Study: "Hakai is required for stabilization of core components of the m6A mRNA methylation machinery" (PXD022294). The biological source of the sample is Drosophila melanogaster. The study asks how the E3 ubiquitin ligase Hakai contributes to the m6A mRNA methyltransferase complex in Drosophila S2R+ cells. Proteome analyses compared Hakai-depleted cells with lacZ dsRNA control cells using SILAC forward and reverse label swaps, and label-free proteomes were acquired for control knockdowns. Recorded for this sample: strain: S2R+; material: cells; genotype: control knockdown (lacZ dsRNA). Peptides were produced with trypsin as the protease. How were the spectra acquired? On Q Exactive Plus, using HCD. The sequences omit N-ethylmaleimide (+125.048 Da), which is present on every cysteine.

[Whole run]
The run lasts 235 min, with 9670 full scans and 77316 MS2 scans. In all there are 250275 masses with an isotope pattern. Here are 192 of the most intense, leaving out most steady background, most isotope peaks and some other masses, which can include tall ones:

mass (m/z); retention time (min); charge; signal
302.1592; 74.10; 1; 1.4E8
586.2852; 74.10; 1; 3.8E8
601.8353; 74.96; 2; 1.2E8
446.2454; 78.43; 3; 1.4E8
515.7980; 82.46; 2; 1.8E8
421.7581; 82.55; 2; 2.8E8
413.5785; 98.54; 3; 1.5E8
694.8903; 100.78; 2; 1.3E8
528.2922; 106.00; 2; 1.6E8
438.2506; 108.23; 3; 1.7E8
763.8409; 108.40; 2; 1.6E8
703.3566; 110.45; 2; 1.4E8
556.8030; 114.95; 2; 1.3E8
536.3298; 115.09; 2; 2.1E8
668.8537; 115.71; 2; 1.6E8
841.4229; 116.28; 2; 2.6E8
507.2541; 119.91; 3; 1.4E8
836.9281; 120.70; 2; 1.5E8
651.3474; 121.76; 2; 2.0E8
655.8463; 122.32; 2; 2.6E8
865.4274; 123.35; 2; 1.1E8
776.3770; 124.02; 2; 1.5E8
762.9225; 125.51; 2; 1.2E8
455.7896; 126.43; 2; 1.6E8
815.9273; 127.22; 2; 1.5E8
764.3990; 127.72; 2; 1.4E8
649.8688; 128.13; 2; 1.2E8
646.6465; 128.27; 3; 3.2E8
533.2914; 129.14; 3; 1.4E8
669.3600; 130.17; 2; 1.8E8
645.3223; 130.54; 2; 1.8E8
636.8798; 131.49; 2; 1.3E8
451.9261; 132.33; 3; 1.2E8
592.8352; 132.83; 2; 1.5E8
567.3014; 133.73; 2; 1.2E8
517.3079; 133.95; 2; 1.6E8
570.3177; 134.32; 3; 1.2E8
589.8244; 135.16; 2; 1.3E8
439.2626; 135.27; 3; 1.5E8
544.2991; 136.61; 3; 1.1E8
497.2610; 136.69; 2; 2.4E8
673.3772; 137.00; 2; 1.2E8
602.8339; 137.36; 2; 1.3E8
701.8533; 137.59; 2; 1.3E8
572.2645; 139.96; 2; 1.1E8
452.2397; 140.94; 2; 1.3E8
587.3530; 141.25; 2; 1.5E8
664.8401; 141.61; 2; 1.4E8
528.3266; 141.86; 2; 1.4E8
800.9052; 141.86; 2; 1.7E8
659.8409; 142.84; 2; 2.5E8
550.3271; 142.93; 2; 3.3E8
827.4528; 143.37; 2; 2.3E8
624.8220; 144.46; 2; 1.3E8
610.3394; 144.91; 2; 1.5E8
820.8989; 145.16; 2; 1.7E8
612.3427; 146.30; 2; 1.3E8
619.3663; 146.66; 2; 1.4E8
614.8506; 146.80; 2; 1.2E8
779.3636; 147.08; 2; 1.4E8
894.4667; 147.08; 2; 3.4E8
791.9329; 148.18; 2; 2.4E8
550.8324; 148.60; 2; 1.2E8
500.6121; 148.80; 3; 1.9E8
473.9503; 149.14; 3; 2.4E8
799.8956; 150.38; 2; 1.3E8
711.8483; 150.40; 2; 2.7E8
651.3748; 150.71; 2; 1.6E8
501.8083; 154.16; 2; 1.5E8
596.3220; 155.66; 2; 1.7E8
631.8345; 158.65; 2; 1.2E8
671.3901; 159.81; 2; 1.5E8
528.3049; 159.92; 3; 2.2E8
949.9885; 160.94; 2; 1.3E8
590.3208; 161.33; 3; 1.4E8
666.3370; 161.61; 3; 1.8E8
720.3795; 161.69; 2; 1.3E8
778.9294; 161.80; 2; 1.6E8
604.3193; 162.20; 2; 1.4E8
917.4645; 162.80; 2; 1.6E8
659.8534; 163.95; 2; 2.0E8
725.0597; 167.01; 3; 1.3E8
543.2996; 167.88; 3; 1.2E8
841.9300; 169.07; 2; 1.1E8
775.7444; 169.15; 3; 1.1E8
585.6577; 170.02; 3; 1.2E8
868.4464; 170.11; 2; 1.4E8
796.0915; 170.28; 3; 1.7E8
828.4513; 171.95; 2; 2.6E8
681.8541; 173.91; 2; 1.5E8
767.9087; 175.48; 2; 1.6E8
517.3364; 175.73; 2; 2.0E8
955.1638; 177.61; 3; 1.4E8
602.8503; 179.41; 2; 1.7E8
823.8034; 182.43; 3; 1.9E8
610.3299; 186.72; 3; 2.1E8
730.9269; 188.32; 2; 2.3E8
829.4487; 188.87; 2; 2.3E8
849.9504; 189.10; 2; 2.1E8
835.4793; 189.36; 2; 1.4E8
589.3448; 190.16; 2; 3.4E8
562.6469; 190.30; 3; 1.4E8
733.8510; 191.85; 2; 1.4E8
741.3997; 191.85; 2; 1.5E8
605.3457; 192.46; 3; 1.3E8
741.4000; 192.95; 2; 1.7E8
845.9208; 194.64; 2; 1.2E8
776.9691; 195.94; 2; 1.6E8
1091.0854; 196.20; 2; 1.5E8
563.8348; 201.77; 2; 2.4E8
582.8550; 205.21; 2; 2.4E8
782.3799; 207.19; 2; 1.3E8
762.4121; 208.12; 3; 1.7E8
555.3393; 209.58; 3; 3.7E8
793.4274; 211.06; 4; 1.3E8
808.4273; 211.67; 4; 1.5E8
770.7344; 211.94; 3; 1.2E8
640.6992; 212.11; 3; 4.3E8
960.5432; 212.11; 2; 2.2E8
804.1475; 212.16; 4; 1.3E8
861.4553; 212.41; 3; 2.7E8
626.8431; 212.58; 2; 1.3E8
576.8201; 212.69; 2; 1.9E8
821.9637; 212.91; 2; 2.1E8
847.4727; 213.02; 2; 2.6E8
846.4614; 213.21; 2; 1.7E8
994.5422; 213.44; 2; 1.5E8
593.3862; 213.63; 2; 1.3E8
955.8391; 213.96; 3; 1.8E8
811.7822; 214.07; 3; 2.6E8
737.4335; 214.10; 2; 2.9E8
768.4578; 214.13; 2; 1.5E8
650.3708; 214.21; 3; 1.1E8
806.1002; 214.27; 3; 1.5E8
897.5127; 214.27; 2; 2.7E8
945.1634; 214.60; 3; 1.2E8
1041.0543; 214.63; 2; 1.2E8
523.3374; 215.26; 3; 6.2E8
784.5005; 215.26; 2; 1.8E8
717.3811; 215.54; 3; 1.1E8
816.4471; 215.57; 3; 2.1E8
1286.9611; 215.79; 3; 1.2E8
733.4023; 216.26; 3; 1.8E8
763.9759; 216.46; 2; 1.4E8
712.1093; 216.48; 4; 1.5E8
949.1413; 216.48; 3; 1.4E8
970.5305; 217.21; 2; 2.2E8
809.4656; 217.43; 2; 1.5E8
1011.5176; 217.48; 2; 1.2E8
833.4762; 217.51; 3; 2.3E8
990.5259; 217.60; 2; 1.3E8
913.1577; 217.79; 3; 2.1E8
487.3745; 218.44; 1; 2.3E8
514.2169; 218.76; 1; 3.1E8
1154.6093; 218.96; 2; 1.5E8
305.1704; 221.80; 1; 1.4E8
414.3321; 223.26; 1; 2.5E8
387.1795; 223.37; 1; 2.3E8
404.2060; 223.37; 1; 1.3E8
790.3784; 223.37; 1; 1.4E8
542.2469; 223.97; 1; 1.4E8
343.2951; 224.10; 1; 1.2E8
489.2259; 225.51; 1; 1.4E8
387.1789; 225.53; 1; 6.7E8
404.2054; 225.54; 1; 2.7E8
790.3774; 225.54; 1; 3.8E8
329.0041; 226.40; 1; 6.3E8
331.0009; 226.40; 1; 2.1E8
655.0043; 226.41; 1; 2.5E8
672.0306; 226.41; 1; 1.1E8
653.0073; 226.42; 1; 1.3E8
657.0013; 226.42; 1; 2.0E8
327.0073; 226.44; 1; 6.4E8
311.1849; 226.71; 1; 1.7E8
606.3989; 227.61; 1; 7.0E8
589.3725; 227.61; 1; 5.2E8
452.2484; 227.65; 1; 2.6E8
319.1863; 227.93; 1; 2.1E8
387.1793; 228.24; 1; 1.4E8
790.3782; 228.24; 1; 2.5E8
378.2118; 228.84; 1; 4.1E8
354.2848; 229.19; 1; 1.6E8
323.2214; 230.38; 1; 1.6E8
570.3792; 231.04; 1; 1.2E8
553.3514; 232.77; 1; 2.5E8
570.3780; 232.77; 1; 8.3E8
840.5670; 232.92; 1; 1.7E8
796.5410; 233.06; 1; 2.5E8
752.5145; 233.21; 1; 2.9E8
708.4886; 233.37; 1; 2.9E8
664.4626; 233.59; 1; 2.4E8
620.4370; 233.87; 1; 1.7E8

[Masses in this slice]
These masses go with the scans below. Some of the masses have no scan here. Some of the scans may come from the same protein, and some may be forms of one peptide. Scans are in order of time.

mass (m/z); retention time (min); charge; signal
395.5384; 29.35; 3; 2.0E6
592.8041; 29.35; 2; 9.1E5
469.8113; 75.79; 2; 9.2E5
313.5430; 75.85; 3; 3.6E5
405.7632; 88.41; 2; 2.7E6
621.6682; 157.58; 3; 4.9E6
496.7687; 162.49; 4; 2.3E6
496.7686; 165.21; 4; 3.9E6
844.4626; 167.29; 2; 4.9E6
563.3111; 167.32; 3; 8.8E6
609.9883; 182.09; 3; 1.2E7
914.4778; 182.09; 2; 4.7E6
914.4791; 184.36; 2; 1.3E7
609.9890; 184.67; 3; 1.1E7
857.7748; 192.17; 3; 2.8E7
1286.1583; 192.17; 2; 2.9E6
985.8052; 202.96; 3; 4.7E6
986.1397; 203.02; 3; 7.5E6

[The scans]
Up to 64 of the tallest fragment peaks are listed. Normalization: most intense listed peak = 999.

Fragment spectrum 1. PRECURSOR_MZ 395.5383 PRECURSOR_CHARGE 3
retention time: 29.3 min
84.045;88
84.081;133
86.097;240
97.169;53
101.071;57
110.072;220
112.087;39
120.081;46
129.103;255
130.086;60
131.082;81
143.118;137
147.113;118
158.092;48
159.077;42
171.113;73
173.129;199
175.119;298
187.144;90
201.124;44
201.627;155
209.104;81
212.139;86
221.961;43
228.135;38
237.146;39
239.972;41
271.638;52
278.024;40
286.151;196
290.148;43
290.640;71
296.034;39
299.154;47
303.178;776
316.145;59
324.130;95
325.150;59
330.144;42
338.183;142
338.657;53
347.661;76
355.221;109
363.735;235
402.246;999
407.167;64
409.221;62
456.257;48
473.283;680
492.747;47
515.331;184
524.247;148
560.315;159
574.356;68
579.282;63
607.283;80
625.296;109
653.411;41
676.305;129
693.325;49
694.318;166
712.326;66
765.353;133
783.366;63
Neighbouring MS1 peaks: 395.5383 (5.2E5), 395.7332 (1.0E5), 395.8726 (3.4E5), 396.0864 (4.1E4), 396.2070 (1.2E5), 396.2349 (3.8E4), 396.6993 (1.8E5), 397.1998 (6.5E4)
Explained peaks:
m/z 402.246: y3
m/z 303.178: y2
m/z 473.283: y4
m/z 175.119: y1
m/z 110.072: immonium H
m/z 173.129: a2
m/z 286.151: y2-NH3
m/z 694.318: b7-H2O
m/z 560.315: y5
m/z 201.627: y3^2
m/z 524.247: b5
m/z 338.183: b3
m/z 143.118: int. AV-CO
m/z 765.353: b8-H2O
m/z 625.296: b6
m/z 324.130: int. HAD
m/z 84.045: immonium Q-NH3
m/z 131.082: int. SA-CO
m/z 209.104: int. HA
m/z 607.283: b6-H2O
m/z 347.661: b7-H2O^2
m/z 171.113: int. AV
m/z 712.326: b7
m/z 783.366: b8
m/z 409.221: b4
m/z 101.071: immonium Q
m/z 158.092: y1-NH3
m/z 456.257: y4-NH3
m/z 492.747: y9^2
m/z 201.124: b2
m/z 159.077: int. SA
m/z 237.146: y4^2
m/z 112.087: immonium R-NH3
m/z 228.135: int. VQ
Interpretation: TVHADTSAVQR
Assignment confidence: high
Source protein: AP-1 complex subunit gamma (AP-1gamma, Q494L9)

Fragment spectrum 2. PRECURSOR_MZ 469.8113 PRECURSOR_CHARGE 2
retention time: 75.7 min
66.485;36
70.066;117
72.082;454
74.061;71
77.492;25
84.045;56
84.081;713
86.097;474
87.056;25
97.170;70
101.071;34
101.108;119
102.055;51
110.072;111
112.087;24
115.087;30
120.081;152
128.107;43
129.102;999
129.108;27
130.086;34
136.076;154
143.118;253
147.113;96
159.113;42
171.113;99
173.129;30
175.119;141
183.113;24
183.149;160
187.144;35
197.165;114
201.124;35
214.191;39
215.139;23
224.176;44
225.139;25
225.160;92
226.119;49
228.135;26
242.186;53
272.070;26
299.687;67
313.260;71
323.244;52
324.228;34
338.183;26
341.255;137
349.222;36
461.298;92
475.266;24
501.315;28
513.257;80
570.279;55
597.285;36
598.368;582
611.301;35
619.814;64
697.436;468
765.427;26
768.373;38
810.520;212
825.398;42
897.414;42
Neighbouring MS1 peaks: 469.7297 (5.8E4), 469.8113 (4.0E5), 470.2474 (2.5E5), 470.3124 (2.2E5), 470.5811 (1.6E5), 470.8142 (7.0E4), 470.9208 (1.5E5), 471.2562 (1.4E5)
Explained peaks:
m/z 84.081: immonium K-NH3
m/z 598.368: y5
m/z 86.097: immonium L/I
m/z 697.436: y6
m/z 72.082: immonium V
m/z 810.520: y7
m/z 175.119: y1
m/z 341.255: b3
m/z 101.108: a1
m/z 70.066: immonium P
m/z 461.298: parent-NH3^2
m/z 225.160: b2-NH3
m/z 313.260: a3
m/z 299.687: y5^2
m/z 242.186: b2
m/z 323.244: b3-H2O
m/z 224.176: b2-H2O
m/z 214.191: a2
m/z 349.222: y6^2
m/z 324.228: b3-NH3
m/z 501.315: y4
m/z 228.135: int. NL
m/z 87.056: immonium N
m/z 112.087: immonium R-NH3
Interpretation: KIVPNLVR
Assignment confidence: high
Source protein: AP-1 complex subunit gamma (AP-1gamma, Q494L9)

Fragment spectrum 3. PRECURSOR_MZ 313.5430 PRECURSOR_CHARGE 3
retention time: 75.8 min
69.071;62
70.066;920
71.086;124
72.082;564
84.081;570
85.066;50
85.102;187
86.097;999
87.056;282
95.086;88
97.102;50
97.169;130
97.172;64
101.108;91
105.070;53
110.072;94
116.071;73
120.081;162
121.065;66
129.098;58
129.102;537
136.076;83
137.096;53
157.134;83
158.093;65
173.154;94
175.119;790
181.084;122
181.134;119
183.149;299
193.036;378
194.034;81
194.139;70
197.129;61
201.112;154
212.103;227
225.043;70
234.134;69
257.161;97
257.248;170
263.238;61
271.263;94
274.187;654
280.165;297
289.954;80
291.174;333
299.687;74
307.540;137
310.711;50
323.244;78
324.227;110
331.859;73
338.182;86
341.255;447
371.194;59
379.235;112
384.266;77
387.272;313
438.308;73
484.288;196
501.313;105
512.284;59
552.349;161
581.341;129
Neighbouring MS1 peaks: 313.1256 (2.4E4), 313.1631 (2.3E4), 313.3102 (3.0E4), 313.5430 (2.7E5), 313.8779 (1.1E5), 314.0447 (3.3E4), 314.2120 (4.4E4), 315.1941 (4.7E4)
Same neutral mass as scan 2, in a different charge state and at about the same time. The peaks in common include scan 2's b3, y1, y4 and y5^2.
Explained peaks:
m/z 86.097: immonium L/I
m/z 70.066: immonium P
m/z 175.119: y1
m/z 274.187: y2
m/z 84.081: immonium K-NH3
m/z 72.082: immonium V
m/z 341.255: b3
m/z 291.174: y5-NH3^2
m/z 387.272: y3
m/z 87.056: immonium N
m/z 212.103: int. PN
m/z 484.288: y4-NH3
m/z 552.349: b5
m/z 307.540: parent-H2O^3
m/z 581.341: y5-NH3
m/z 324.227: b3-NH3
m/z 501.313: y4
m/z 257.161: y2-NH3
m/z 101.108: a1
m/z 323.244: b3-H2O
m/z 299.687: y5^2
m/z 438.308: b4
m/z 194.139: y3^2
m/z 158.093: y1-NH3
m/z 197.129: int. VP
Interpretation: KIVPNLVR
Assignment confidence: high
Source protein: AP-1 complex subunit gamma (AP-1gamma, Q494L9)

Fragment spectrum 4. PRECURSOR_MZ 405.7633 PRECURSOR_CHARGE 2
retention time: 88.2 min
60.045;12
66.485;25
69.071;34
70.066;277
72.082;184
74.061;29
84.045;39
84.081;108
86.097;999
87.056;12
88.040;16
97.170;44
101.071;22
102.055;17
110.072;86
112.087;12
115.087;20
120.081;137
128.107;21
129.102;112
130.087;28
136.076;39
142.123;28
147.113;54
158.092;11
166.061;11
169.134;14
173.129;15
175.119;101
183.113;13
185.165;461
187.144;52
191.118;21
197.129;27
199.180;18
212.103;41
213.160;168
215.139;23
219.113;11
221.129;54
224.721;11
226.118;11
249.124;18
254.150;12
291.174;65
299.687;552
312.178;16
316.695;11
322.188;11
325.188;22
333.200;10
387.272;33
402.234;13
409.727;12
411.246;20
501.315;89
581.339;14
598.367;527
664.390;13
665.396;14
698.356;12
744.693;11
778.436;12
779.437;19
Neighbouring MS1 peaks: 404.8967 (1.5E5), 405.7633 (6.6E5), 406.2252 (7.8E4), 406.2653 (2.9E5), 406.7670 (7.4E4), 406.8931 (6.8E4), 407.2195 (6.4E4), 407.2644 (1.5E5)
Compared with scan 3, the neutral mass is about 128.10 Da lighter. The peaks in common include that scan's y1, y3, y4 and y5^2. Moved by the same mass: scan 3's b3 to 213.160 (b2 here).
Explained peaks:
m/z 86.097: immonium L/I
m/z 299.687: y5^2
m/z 598.367: y5
m/z 185.165: a2
m/z 70.066: immonium P
m/z 72.082: immonium V
m/z 213.160: b2
m/z 175.119: y1
m/z 501.315: y4
m/z 291.174: y5-NH3^2
m/z 212.103: int. PN
m/z 387.272: y3
m/z 197.129: int. VP
m/z 325.188: int. PNL
m/z 169.134: int. VP-CO
m/z 581.339: y5-NH3
m/z 87.056: immonium N
m/z 112.087: immonium R-NH3
m/z 158.092: y1-NH3
Interpretation: IVPNLVR
Assignment confidence: medium
Source protein: AP-1 complex subunit gamma (AP-1gamma, Q494L9), if the peptide is right

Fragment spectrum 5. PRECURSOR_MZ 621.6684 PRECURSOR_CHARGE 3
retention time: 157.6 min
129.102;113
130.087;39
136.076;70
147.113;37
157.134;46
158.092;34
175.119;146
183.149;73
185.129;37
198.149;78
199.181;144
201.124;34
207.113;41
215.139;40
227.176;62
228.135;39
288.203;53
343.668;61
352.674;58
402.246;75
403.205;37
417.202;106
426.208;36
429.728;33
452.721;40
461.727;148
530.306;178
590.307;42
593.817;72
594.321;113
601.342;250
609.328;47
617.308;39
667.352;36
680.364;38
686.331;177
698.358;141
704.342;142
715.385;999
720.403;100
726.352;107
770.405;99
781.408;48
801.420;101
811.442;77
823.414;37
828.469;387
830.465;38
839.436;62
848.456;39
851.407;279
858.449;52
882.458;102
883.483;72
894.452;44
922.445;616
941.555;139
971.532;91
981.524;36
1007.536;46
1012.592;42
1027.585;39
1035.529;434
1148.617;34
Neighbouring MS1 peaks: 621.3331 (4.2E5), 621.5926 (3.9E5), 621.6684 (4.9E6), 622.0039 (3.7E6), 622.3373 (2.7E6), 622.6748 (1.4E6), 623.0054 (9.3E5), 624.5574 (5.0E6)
Explained peaks:
m/z 715.385: y6
m/z 922.445: b8
m/z 1035.529: b9
m/z 828.469: y7
m/z 851.407: b7
m/z 601.342: y5
m/z 530.306: y4
m/z 686.331: b6-H2O
m/z 461.727: b8^2
m/z 175.119: y1
m/z 199.181: int. LI-CO
m/z 704.342: b6
m/z 698.358: y6-NH3
m/z 941.555: y8
m/z 417.202: b7-H2O^2
m/z 971.532: b9-CH4SO
m/z 811.442: y7-NH3
m/z 402.246: y3
m/z 227.176: int. LI
m/z 343.668: b6-H2O^2
m/z 352.674: b6^2
m/z 288.203: y2
m/z 858.449: b8-CH4SO
m/z 157.134: int. AL-CO
m/z 1007.536: a9
m/z 894.452: a8
m/z 1012.592: y9
m/z 452.721: b8-H2O^2
m/z 617.308: b5
m/z 228.135: int. IN
m/z 823.414: a7
m/z 185.129: int. AL
m/z 426.208: b7^2
m/z 667.352: b12^2
m/z 1148.617: b10
m/z 158.092: y1-NH3
m/z 201.124: int. LS
Interpretation: RAM[Oxidation]ELSFALINAQNIR
Assignment confidence: high
Source protein: AP-1 complex subunit gamma (AP-1gamma, Q494L9)

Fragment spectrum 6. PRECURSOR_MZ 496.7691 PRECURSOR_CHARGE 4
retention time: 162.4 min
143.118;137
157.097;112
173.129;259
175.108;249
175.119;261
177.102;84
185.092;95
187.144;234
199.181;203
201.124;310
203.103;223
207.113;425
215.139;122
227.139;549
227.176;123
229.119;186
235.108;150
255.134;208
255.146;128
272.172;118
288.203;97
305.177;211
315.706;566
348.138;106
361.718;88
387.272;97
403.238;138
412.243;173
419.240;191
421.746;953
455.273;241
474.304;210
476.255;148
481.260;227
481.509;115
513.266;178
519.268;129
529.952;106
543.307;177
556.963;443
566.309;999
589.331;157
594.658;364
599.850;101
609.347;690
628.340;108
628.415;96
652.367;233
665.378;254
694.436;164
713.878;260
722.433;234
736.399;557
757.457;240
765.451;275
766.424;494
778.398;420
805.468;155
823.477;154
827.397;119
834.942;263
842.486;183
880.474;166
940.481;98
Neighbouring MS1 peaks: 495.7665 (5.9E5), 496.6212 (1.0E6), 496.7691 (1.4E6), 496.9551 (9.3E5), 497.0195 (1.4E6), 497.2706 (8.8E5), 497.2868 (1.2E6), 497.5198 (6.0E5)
Explained peaks:
m/z 421.746: y7^2
m/z 315.706: y5^2
m/z 556.963: y13^3
m/z 778.398: y12^2
m/z 594.658: y14^3
m/z 834.942: y13^2
m/z 175.119: y1
m/z 713.878: y11^2
m/z 175.108: a2
m/z 203.103: b2
m/z 842.486: y7
m/z 543.307: y9^2
m/z 476.255: y11^3
m/z 519.268: y12^3
m/z 628.340: y15^3
m/z 599.850: y10^2
m/z 940.481: y8-NH3
m/z 185.092: b2-H2O
Interpretation: TTILECLKDPDVSIRR
Assignment confidence: high
Source protein: AP-1 complex subunit gamma (AP-1gamma, Q494L9)

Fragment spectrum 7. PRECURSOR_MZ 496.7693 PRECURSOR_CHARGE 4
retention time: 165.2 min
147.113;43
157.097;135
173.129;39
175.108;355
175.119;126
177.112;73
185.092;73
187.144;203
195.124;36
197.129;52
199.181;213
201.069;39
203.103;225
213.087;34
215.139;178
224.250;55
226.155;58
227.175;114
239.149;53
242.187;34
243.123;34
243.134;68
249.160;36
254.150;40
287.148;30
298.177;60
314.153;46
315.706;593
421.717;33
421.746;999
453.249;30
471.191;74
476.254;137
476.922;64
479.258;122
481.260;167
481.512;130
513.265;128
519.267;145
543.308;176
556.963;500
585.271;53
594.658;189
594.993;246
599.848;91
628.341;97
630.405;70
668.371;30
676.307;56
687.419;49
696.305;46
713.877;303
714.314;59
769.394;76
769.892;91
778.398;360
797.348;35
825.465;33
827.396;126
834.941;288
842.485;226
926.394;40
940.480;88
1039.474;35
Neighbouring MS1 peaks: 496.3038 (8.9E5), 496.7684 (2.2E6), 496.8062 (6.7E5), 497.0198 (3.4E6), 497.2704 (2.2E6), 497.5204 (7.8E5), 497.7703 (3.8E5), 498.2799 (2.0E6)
Same precursor as scan 6, but 3 min later. Shared peaks include scan 6's y11^2, y11^3, y12^2, y12^3, y13^2, y13^3, y14^3 and y15^3.
Explained peaks:
m/z 421.746: y7^2
m/z 315.706: y5^2
m/z 556.963: y13^3
m/z 778.398: y12^2
m/z 175.108: a2
m/z 713.877: y11^2
m/z 834.941: y13^2
m/z 594.993: y14^3 M+1
m/z 842.485: y7
m/z 203.103: b2
m/z 199.181: int. IL-CO
m/z 187.144: int. TI-CO
m/z 594.658: y14^3
m/z 215.139: int. TI
m/z 543.308: y9^2
m/z 519.267: y12^3
m/z 476.254: y11^3
m/z 175.119: y1
m/z 479.258: y8^2
m/z 227.175: int. IL
m/z 628.341: y15^3
m/z 599.848: y10^2
m/z 769.892: y12-NH3^2
m/z 940.480: y8-NH3
m/z 769.394: y12-H2O^2
m/z 471.191: int. LEC
m/z 185.092: b2-H2O
m/z 630.405: y5
m/z 243.134: int. LE
m/z 298.177: b3-H2O
m/z 585.271: int. CLKD
m/z 197.129: int. TI-H2O
m/z 213.087: int. DP
m/z 242.187: int. LK
m/z 825.465: y7-NH3
m/z 668.371: int. PDVSIR
Interpretation: TTILECLKDPDVSIRR
Assignment confidence: high
Source protein: AP-1 complex subunit gamma (AP-1gamma, Q494L9)

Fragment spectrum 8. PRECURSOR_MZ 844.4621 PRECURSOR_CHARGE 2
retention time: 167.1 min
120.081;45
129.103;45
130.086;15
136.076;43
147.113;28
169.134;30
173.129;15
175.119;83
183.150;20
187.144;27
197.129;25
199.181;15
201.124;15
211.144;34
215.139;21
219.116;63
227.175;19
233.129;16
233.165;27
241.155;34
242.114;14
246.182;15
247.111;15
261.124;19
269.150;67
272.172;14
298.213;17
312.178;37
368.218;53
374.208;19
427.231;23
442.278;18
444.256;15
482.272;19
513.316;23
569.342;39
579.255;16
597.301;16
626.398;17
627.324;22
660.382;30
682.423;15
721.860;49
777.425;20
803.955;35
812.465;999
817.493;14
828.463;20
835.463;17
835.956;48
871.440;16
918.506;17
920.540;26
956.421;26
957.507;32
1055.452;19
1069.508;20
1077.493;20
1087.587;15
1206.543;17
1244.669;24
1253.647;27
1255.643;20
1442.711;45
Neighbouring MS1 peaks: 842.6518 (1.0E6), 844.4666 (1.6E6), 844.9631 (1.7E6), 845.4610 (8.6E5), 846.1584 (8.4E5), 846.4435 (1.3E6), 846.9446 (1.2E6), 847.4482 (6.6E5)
Explained peaks:
m/z 812.465: parent-CH4SO^2
m/z 175.119: y1
m/z 835.956: parent-NH3^2
m/z 120.081: immonium F
m/z 1244.669: b10
m/z 427.231: y4-NH3
m/z 482.272: b4
m/z 835.463: parent-H2O^2
m/z 871.440: b7
m/z 444.256: y4
m/z 817.493: y7
Interpretation: RVPELM[Oxidation]EIFLPATR
Assignment confidence: fairly high
Source protein: AP-1 complex subunit gamma (AP-1gamma, Q494L9)

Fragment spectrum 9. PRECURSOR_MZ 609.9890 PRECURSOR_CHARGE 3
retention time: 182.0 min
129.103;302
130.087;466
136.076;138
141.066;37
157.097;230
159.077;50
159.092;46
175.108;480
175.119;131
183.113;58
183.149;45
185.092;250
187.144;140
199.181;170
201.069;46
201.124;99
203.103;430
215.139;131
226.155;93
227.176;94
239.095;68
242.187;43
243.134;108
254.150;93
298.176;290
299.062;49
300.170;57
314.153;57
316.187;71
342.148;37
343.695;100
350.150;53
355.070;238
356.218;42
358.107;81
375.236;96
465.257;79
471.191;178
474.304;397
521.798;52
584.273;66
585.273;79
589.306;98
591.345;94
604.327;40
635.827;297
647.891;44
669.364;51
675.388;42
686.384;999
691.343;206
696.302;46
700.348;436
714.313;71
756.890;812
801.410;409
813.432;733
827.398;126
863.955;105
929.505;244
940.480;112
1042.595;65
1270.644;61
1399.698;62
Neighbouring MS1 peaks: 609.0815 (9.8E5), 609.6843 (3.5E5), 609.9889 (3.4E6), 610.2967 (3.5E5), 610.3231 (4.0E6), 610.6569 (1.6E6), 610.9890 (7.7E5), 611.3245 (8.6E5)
Against scan 6, this peptide measures about 156.10 Da lighter. Recurring here: that scan's b2 and y1. Moved by the same mass, divided by the ion's charge: scan 6's y7 to 686.384 (y6 here), y7^2 to 343.695 (y6^2 here), y9^2 to 465.257 (y8^2 here), y10^2 to 521.798 (y9^2 here), y11^2 to 635.827 (y10^2 here).
Explained peaks:
m/z 686.384: y6
m/z 756.890: y12^2
m/z 813.432: y13^2
m/z 175.108: a2
m/z 700.348: y11^2
m/z 203.103: b2
m/z 801.410: y7
m/z 474.304: y4
m/z 635.827: y10^2
m/z 298.176: b3-H2O
m/z 185.092: b2-H2O
m/z 929.505: y8
m/z 691.343: y11-H2O^2
m/z 471.191: int. LEC
m/z 199.181: int. IL-CO
m/z 187.144: int. TI-CO
m/z 175.119: y1
m/z 215.139: int. TI
m/z 243.134: int. LE
m/z 863.955: y14^2
m/z 343.695: y6^2
m/z 201.124: int. SI
m/z 375.236: y3
m/z 227.176: int. IL
m/z 358.107: int. EC
m/z 585.273: int. CLKD
m/z 465.257: y8^2
m/z 316.187: b3
m/z 584.273: int. ILEC
m/z 1042.595: y9
m/z 1399.698: y11
m/z 1270.644: y10
m/z 183.113: int. SI-H2O
m/z 314.153: int. CL-CO
m/z 521.798: y9^2
m/z 669.364: y6-NH3
m/z 242.187: int. LK
m/z 356.218: int. ILE
m/z 342.148: int. CL
Interpretation: TTILECLKDPDVSIR
Assignment confidence: high
Source protein: AP-1 complex subunit gamma (AP-1gamma, Q494L9)

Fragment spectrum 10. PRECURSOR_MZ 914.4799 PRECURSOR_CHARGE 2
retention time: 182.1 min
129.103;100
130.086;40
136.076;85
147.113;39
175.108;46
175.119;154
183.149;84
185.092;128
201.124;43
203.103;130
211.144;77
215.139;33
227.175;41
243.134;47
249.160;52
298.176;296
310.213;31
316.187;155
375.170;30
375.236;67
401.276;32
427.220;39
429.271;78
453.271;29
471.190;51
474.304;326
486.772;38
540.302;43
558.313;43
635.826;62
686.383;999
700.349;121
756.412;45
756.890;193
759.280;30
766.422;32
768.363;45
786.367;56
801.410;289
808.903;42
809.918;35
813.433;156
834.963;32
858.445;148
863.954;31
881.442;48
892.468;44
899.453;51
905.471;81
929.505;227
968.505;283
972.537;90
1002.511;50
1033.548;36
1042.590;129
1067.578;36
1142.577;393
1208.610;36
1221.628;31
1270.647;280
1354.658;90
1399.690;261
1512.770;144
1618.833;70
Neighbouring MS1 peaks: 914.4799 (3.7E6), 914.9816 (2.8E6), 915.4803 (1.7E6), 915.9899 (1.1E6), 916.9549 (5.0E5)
Same neutral mass as scan 9, in a different charge state and at about the same time. Recurring here: scan 9's y9, y10, y10^2, y11, y11^2, y12^2, y13^2 and y14^2.
Explained peaks:
m/z 686.383: y6
m/z 1142.577: b9
m/z 474.304: y4
m/z 298.176: b3-H2O
m/z 801.410: y7
m/z 1270.647: y10
m/z 1399.690: y11
m/z 929.505: y8
m/z 756.890: y12^2
m/z 813.433: y13^2
m/z 316.187: b3
m/z 175.119: y1
m/z 1512.770: y12
m/z 203.103: b2
m/z 1042.590: y9
m/z 185.092: b2-H2O
m/z 700.349: y11^2
m/z 1354.658: b11
m/z 905.471: parent-H2O^2
m/z 429.271: b4
m/z 375.236: y3
m/z 635.826: y10^2
m/z 786.367: b6
m/z 899.453: b7
m/z 471.190: int. LEC
m/z 881.442: b7-H2O
m/z 243.134: int. LE
m/z 175.108: a2
m/z 768.363: b6-H2O
m/z 201.124: int. SI
m/z 558.313: b5
m/z 540.302: b5-H2O
m/z 227.175: int. IL
m/z 215.139: int. TI
m/z 401.276: a4
m/z 1221.628: b10-H2O
m/z 863.954: y14^2
Interpretation: TTILECLKDPDVSIR
Assignment confidence: high
Source protein: AP-1 complex subunit gamma (AP-1gamma, Q494L9)

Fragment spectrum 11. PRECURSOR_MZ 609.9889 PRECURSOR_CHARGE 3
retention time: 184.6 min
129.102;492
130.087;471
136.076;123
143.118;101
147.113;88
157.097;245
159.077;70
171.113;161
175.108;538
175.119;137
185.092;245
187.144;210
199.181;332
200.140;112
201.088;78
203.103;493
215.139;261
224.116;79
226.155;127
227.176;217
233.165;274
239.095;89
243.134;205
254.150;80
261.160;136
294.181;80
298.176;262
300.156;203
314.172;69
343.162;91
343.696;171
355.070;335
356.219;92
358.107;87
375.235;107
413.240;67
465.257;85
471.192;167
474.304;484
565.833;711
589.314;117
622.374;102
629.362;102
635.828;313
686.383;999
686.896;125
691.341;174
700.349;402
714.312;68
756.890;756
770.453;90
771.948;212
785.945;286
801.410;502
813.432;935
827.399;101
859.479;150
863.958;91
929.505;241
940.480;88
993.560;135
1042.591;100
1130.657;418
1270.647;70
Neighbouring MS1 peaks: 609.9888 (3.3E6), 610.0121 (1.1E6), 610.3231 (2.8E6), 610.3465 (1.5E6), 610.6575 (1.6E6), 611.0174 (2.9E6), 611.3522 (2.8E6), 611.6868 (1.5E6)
Same precursor as scan 9, but 3 min later. The peaks in common include that scan's y8^2, y9, y10, y10^2, y11^2, y12^2, y13^2 and y14^2.
Explained peaks:
m/z 686.383: y6
m/z 813.432: y13^2
m/z 756.890: y12^2
m/z 175.108: a2
m/z 801.410: y7
m/z 203.103: b2
m/z 474.304: y4
m/z 700.349: y11^2
m/z 199.181: int. IL-CO
m/z 635.828: y10^2
m/z 298.176: b3-H2O
m/z 215.139: int. TI
m/z 185.092: b2-H2O
m/z 929.505: y8
m/z 227.176: int. IL
m/z 187.144: int. TI-CO
m/z 243.134: int. LE
m/z 691.341: y11-H2O^2
m/z 343.696: y6^2
m/z 471.192: int. LEC
m/z 175.119: y1
m/z 375.235: y3
m/z 1042.591: y9
m/z 356.219: int. ILE
m/z 863.958: y14^2
m/z 358.107: int. EC
m/z 465.257: y8^2
m/z 1270.647: y10
Interpretation: TTILECLKDPDVSIR
Assignment confidence: high
Source protein: AP-1 complex subunit gamma (AP-1gamma, Q494L9)

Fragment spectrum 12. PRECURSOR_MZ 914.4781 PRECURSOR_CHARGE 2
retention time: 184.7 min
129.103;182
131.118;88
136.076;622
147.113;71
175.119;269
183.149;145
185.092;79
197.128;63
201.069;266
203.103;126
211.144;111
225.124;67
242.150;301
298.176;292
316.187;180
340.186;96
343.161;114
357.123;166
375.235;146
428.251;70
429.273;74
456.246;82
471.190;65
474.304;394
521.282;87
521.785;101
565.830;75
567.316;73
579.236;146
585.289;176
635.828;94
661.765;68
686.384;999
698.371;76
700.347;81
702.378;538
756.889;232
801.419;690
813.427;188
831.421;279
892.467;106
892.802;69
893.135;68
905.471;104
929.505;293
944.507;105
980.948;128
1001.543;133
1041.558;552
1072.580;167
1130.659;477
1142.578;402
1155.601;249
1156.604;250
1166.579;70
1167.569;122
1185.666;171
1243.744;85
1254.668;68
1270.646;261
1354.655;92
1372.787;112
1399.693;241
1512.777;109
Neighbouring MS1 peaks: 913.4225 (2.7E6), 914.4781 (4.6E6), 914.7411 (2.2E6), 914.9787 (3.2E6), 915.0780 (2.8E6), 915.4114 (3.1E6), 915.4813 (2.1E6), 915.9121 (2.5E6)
The same neutral mass as scan 11, in a different charge state and at about the same time. The peaks in common include that scan's y4, y6, y8, y10, y10^2, y11^2, y12^2 and y13^2.
Explained peaks:
m/z 686.384: y6
m/z 1142.578: b9
m/z 474.304: y4
m/z 929.505: y8
m/z 298.176: b3-H2O
m/z 175.119: y1
m/z 1270.646: y10
m/z 1399.693: y11
m/z 756.889: y12^2
m/z 813.427: y13^2
m/z 316.187: b3
m/z 375.235: y3
m/z 203.103: b2
m/z 1512.777: y12
m/z 905.471: parent-H2O^2
m/z 635.828: y10^2
m/z 1354.655: b11
m/z 456.246: y8-H2O^2
m/z 700.347: y11^2
m/z 185.092: b2-H2O
m/z 429.273: b4
m/z 471.190: int. LEC
Interpretation: TTILECLKDPDVSIR
Assignment confidence: high
Source protein: AP-1 complex subunit gamma (AP-1gamma, Q494L9)

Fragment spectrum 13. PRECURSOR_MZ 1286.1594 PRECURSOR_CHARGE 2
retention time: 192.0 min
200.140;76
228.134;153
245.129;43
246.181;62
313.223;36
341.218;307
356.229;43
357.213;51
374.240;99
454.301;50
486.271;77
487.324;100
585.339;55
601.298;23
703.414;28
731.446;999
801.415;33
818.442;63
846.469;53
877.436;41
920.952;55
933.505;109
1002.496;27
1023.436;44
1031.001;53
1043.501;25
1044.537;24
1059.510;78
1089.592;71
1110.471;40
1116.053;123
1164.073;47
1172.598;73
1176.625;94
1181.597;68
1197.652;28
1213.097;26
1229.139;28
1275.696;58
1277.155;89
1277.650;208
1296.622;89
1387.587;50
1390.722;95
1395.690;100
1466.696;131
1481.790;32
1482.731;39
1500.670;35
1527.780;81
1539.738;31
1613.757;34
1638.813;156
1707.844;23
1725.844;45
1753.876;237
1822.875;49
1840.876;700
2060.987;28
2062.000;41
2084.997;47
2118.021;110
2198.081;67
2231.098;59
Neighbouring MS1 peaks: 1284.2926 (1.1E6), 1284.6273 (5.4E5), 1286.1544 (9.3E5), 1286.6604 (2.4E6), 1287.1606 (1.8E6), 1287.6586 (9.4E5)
Explained peaks:
m/z 731.446: y6
m/z 1840.876: b18
m/z 341.218: b3
m/z 1753.876: y16
m/z 1277.650: parent-NH3^2
m/z 1638.813: b16
m/z 228.134: b2
m/z 1116.053: y21^2
m/z 2118.021: y20
m/z 933.505: y8
m/z 1395.690: b13
m/z 487.324: y4
m/z 374.240: y3
m/z 1390.722: y13
m/z 1176.625: y11
m/z 1277.155: parent-H2O^2
m/z 1296.622: b12
m/z 1527.780: y14
m/z 1059.510: y20^2
m/z 486.271: int. PFLQ
m/z 200.140: a2
m/z 1172.598: y22^2
m/z 1089.592: y10
m/z 1181.597: b11
m/z 2198.081: b21
m/z 818.442: b8
m/z 246.181: y2
m/z 2231.098: y21
m/z 1275.696: y12
m/z 585.339: int. PFLQV
m/z 1031.001: y19^2
m/z 846.469: y7
m/z 357.213: y3-NH3
m/z 454.301: b4
m/z 1822.875: b18-H2O
m/z 1164.073: y22-NH3^2
m/z 2084.997: b20
m/z 1725.844: b17
m/z 245.129: int. PF
m/z 356.229: y3-H2O
m/z 877.436: y16^2
m/z 2062.000: y19 M+1
m/z 1482.731: b14
m/z 313.223: a3
m/z 801.415: b8-NH3
m/z 1539.738: b15
m/z 1229.139: y23^2
m/z 2060.987: y19
m/z 1002.496: y18^2
m/z 1213.097: b23^2
m/z 1044.537: b10
m/z 1707.844: b17-H2O
Interpretation: NLILGGYSPEHDVSGVSDPFLQVK
Assignment confidence: high
Source protein: AP-1 complex subunit gamma (AP-1gamma, Q494L9)

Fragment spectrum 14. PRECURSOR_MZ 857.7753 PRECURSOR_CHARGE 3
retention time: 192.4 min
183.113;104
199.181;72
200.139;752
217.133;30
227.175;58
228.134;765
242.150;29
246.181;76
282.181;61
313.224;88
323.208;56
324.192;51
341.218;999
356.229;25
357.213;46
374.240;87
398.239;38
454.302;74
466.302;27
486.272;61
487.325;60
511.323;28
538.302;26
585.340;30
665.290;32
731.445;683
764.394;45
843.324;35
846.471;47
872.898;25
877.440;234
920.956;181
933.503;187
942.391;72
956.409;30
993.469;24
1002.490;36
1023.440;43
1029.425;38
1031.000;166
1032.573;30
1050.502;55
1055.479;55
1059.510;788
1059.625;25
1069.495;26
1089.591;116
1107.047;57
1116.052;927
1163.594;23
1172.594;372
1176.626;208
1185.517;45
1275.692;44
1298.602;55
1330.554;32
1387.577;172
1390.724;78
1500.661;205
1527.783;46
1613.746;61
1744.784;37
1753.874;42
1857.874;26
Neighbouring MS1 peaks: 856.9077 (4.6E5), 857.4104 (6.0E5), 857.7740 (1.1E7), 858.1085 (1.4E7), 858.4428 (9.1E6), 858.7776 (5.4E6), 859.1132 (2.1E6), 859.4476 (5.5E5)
The same neutral mass as scan 13, in a different charge state and at about the same time. Recurring here: scan 13's y14, y16, y16^2, y18^2, y19^2, y20^2, y21^2 and y22^2.
Explained peaks:
m/z 341.218: b3
m/z 1116.052: y21^2
m/z 1059.510: y20^2
m/z 228.134: b2
m/z 200.139: a2
m/z 731.445: y6
m/z 1172.594: y22^2
m/z 877.440: y16^2
m/z 1176.626: y11
m/z 933.503: y8
m/z 1031.000: y19^2
m/z 1089.591: y10
m/z 313.224: a3
m/z 374.240: y3
m/z 1390.724: y13
m/z 246.181: y2
m/z 454.302: b4
m/z 199.181: int. LI-CO
m/z 486.272: int. PFLQ
m/z 487.325: y4
m/z 227.175: int. LI
m/z 1107.047: y21-H2O^2
m/z 323.208: b3-H2O
m/z 1050.502: y20-H2O^2
m/z 324.192: b3-NH3
m/z 846.471: y7
m/z 1527.783: y14
m/z 357.213: y3-NH3
m/z 764.394: y14^2
m/z 1275.692: y12
m/z 1753.874: y16
m/z 1002.490: y18^2
m/z 665.290: int. PEHDVS
m/z 1032.573: y9
m/z 585.340: int. PFLQV
m/z 242.150: int. LQ
m/z 511.323: b5
m/z 356.229: y3-H2O
Interpretation: NLILGGYSPEHDVSGVSDPFLQVK
Assignment confidence: high
Source protein: AP-1 complex subunit gamma (AP-1gamma, Q494L9)

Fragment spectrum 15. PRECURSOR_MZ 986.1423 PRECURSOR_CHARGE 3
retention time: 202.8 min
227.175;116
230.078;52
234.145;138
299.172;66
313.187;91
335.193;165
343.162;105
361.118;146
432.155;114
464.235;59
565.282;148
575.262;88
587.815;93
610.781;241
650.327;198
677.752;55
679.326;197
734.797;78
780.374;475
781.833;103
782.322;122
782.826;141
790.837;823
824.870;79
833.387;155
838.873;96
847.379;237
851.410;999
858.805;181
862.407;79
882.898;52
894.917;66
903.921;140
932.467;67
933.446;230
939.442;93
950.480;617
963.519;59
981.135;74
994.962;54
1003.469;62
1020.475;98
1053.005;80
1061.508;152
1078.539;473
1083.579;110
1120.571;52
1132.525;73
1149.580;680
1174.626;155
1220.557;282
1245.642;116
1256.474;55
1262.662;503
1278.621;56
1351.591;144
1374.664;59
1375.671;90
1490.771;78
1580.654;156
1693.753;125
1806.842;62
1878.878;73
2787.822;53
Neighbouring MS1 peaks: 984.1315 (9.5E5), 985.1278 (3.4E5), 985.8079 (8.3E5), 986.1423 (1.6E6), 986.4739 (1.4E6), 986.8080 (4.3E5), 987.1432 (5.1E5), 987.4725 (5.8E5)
Explained peaks:
m/z 851.410: y8
m/z 790.837: b15^2
m/z 1149.580: y11
m/z 950.480: y9
m/z 1262.662: y12
m/z 780.374: y7
m/z 1078.539: y10
m/z 1220.557: b12
m/z 610.781: b12^2
m/z 847.379: b16^2
m/z 933.446: b9
m/z 650.327: b6
m/z 679.326: y6
m/z 335.193: y3
m/z 1580.654: b15
m/z 1061.508: y10-NH3
m/z 565.282: y5
m/z 361.118: int. MND
m/z 1351.591: b13
m/z 782.826: b15-NH3^2 M+1
m/z 903.921: b17^2
m/z 234.145: y2
m/z 1693.753: b16
m/z 782.322: b15-NH3^2
m/z 227.175: b2
m/z 1245.642: y12-NH3
m/z 432.155: int. AMND
m/z 343.162: int. NDI
m/z 781.833: b15-H2O^2
m/z 1020.475: b10
m/z 838.873: b16-NH3^2
m/z 939.442: b18^2
m/z 313.187: int. LAQ
m/z 575.262: b11^2
m/z 1053.005: b20^2
m/z 862.407: b8
m/z 1490.771: y14
m/z 932.467: y9-H2O
m/z 894.917: b17-H2O^2
m/z 299.172: int. AQV
m/z 1003.469: b19^2
m/z 1806.842: b17
m/z 464.235: y4
m/z 994.962: b19-NH3^2
m/z 230.078: int. ND
Interpretation: ILGHNDPDASEAMNDILAQVATNTETSK as its M+1 isotope
Assignment confidence: high
Source protein: AP-1 complex subunit gamma (AP-1gamma, Q494L9)

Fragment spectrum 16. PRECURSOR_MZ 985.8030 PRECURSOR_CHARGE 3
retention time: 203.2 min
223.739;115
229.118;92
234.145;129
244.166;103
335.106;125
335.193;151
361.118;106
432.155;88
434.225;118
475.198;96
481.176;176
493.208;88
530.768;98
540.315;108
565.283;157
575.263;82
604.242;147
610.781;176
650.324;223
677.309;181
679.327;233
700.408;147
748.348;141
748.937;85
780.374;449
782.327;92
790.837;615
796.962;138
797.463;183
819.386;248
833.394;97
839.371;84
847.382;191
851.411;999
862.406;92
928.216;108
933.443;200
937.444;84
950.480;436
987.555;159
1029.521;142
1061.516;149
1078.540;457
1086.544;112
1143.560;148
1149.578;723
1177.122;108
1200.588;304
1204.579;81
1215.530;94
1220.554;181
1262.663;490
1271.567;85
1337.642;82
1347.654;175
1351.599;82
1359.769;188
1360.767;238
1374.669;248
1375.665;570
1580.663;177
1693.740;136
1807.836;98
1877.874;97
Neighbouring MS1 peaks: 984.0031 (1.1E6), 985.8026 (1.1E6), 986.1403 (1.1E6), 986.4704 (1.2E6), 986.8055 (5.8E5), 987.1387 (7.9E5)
Explained peaks:
m/z 851.411: y8
m/z 1149.578: y11
m/z 790.837: b15^2
m/z 1262.663: y12
m/z 1078.540: y10
m/z 780.374: y7
m/z 950.480: y9
m/z 679.327: y6
m/z 650.324: b6
m/z 933.443: b9
m/z 847.382: b16^2
m/z 1220.554: b12
m/z 1580.663: b15
m/z 610.781: b12^2
m/z 565.283: y5
m/z 335.193: y3
m/z 1061.516: y10-NH3
m/z 1693.740: b16
m/z 234.145: y2
m/z 361.118: int. MND
m/z 530.768: y10-H2O^2
m/z 1877.874: b18
m/z 833.394: y8-H2O
m/z 782.327: b15-NH3^2
m/z 229.118: int. DI
m/z 862.406: b8
m/z 432.155: int. AMND
m/z 575.263: b11^2
m/z 1351.599: b13
Interpretation: ILGHNDPDASEAMNDILAQVATNTETSK
Assignment confidence: high
Source protein: AP-1 complex subunit gamma (AP-1gamma, Q494L9)

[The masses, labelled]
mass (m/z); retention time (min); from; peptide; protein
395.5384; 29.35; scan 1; TVHADTSAVQR; AP-1gamma
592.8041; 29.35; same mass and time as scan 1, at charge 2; TVHADTSAVQR; AP-1gamma
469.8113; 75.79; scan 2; KIVPNLVR; AP-1gamma
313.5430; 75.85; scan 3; KIVPNLVR; AP-1gamma
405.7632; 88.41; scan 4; IVPNLVR (uncertain); AP-1gamma, if the peptide is right
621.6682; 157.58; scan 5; RAM[Oxidation]ELSFALINAQNIR; AP-1gamma
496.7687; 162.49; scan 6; TTILECLKDPDVSIRR; AP-1gamma
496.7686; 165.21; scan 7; TTILECLKDPDVSIRR; AP-1gamma
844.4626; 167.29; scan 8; RVPELM[Oxidation]EIFLPATR; AP-1gamma
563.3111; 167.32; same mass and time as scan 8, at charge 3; RVPELM[Oxidation]EIFLPATR; AP-1gamma
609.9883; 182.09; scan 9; TTILECLKDPDVSIR; AP-1gamma
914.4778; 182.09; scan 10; TTILECLKDPDVSIR; AP-1gamma
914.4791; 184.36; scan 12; TTILECLKDPDVSIR; AP-1gamma
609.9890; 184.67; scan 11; TTILECLKDPDVSIR; AP-1gamma
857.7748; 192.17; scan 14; NLILGGYSPEHDVSGVSDPFLQVK; AP-1gamma
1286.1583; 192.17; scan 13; NLILGGYSPEHDVSGVSDPFLQVK; AP-1gamma
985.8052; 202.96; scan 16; ILGHNDPDASEAMNDILAQVATNTETSK; AP-1gamma
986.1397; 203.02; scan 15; ILGHNDPDASEAMNDILAQVATNTETSK as its M+1 isotope; AP-1gamma

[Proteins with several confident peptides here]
- Scans 1, 2, 3, 5, 6, 7, 8, 9, 10, 11, 12, 13, 14, 15 and 16: 8 peptides of AP-1 complex subunit gamma (AP-1gamma, Q494L9). These scans cover residues 208-221, 255-262, 266-289, 296-323, 376-386 and 389-420 of its 976 residues. Scan 4 may belong here too.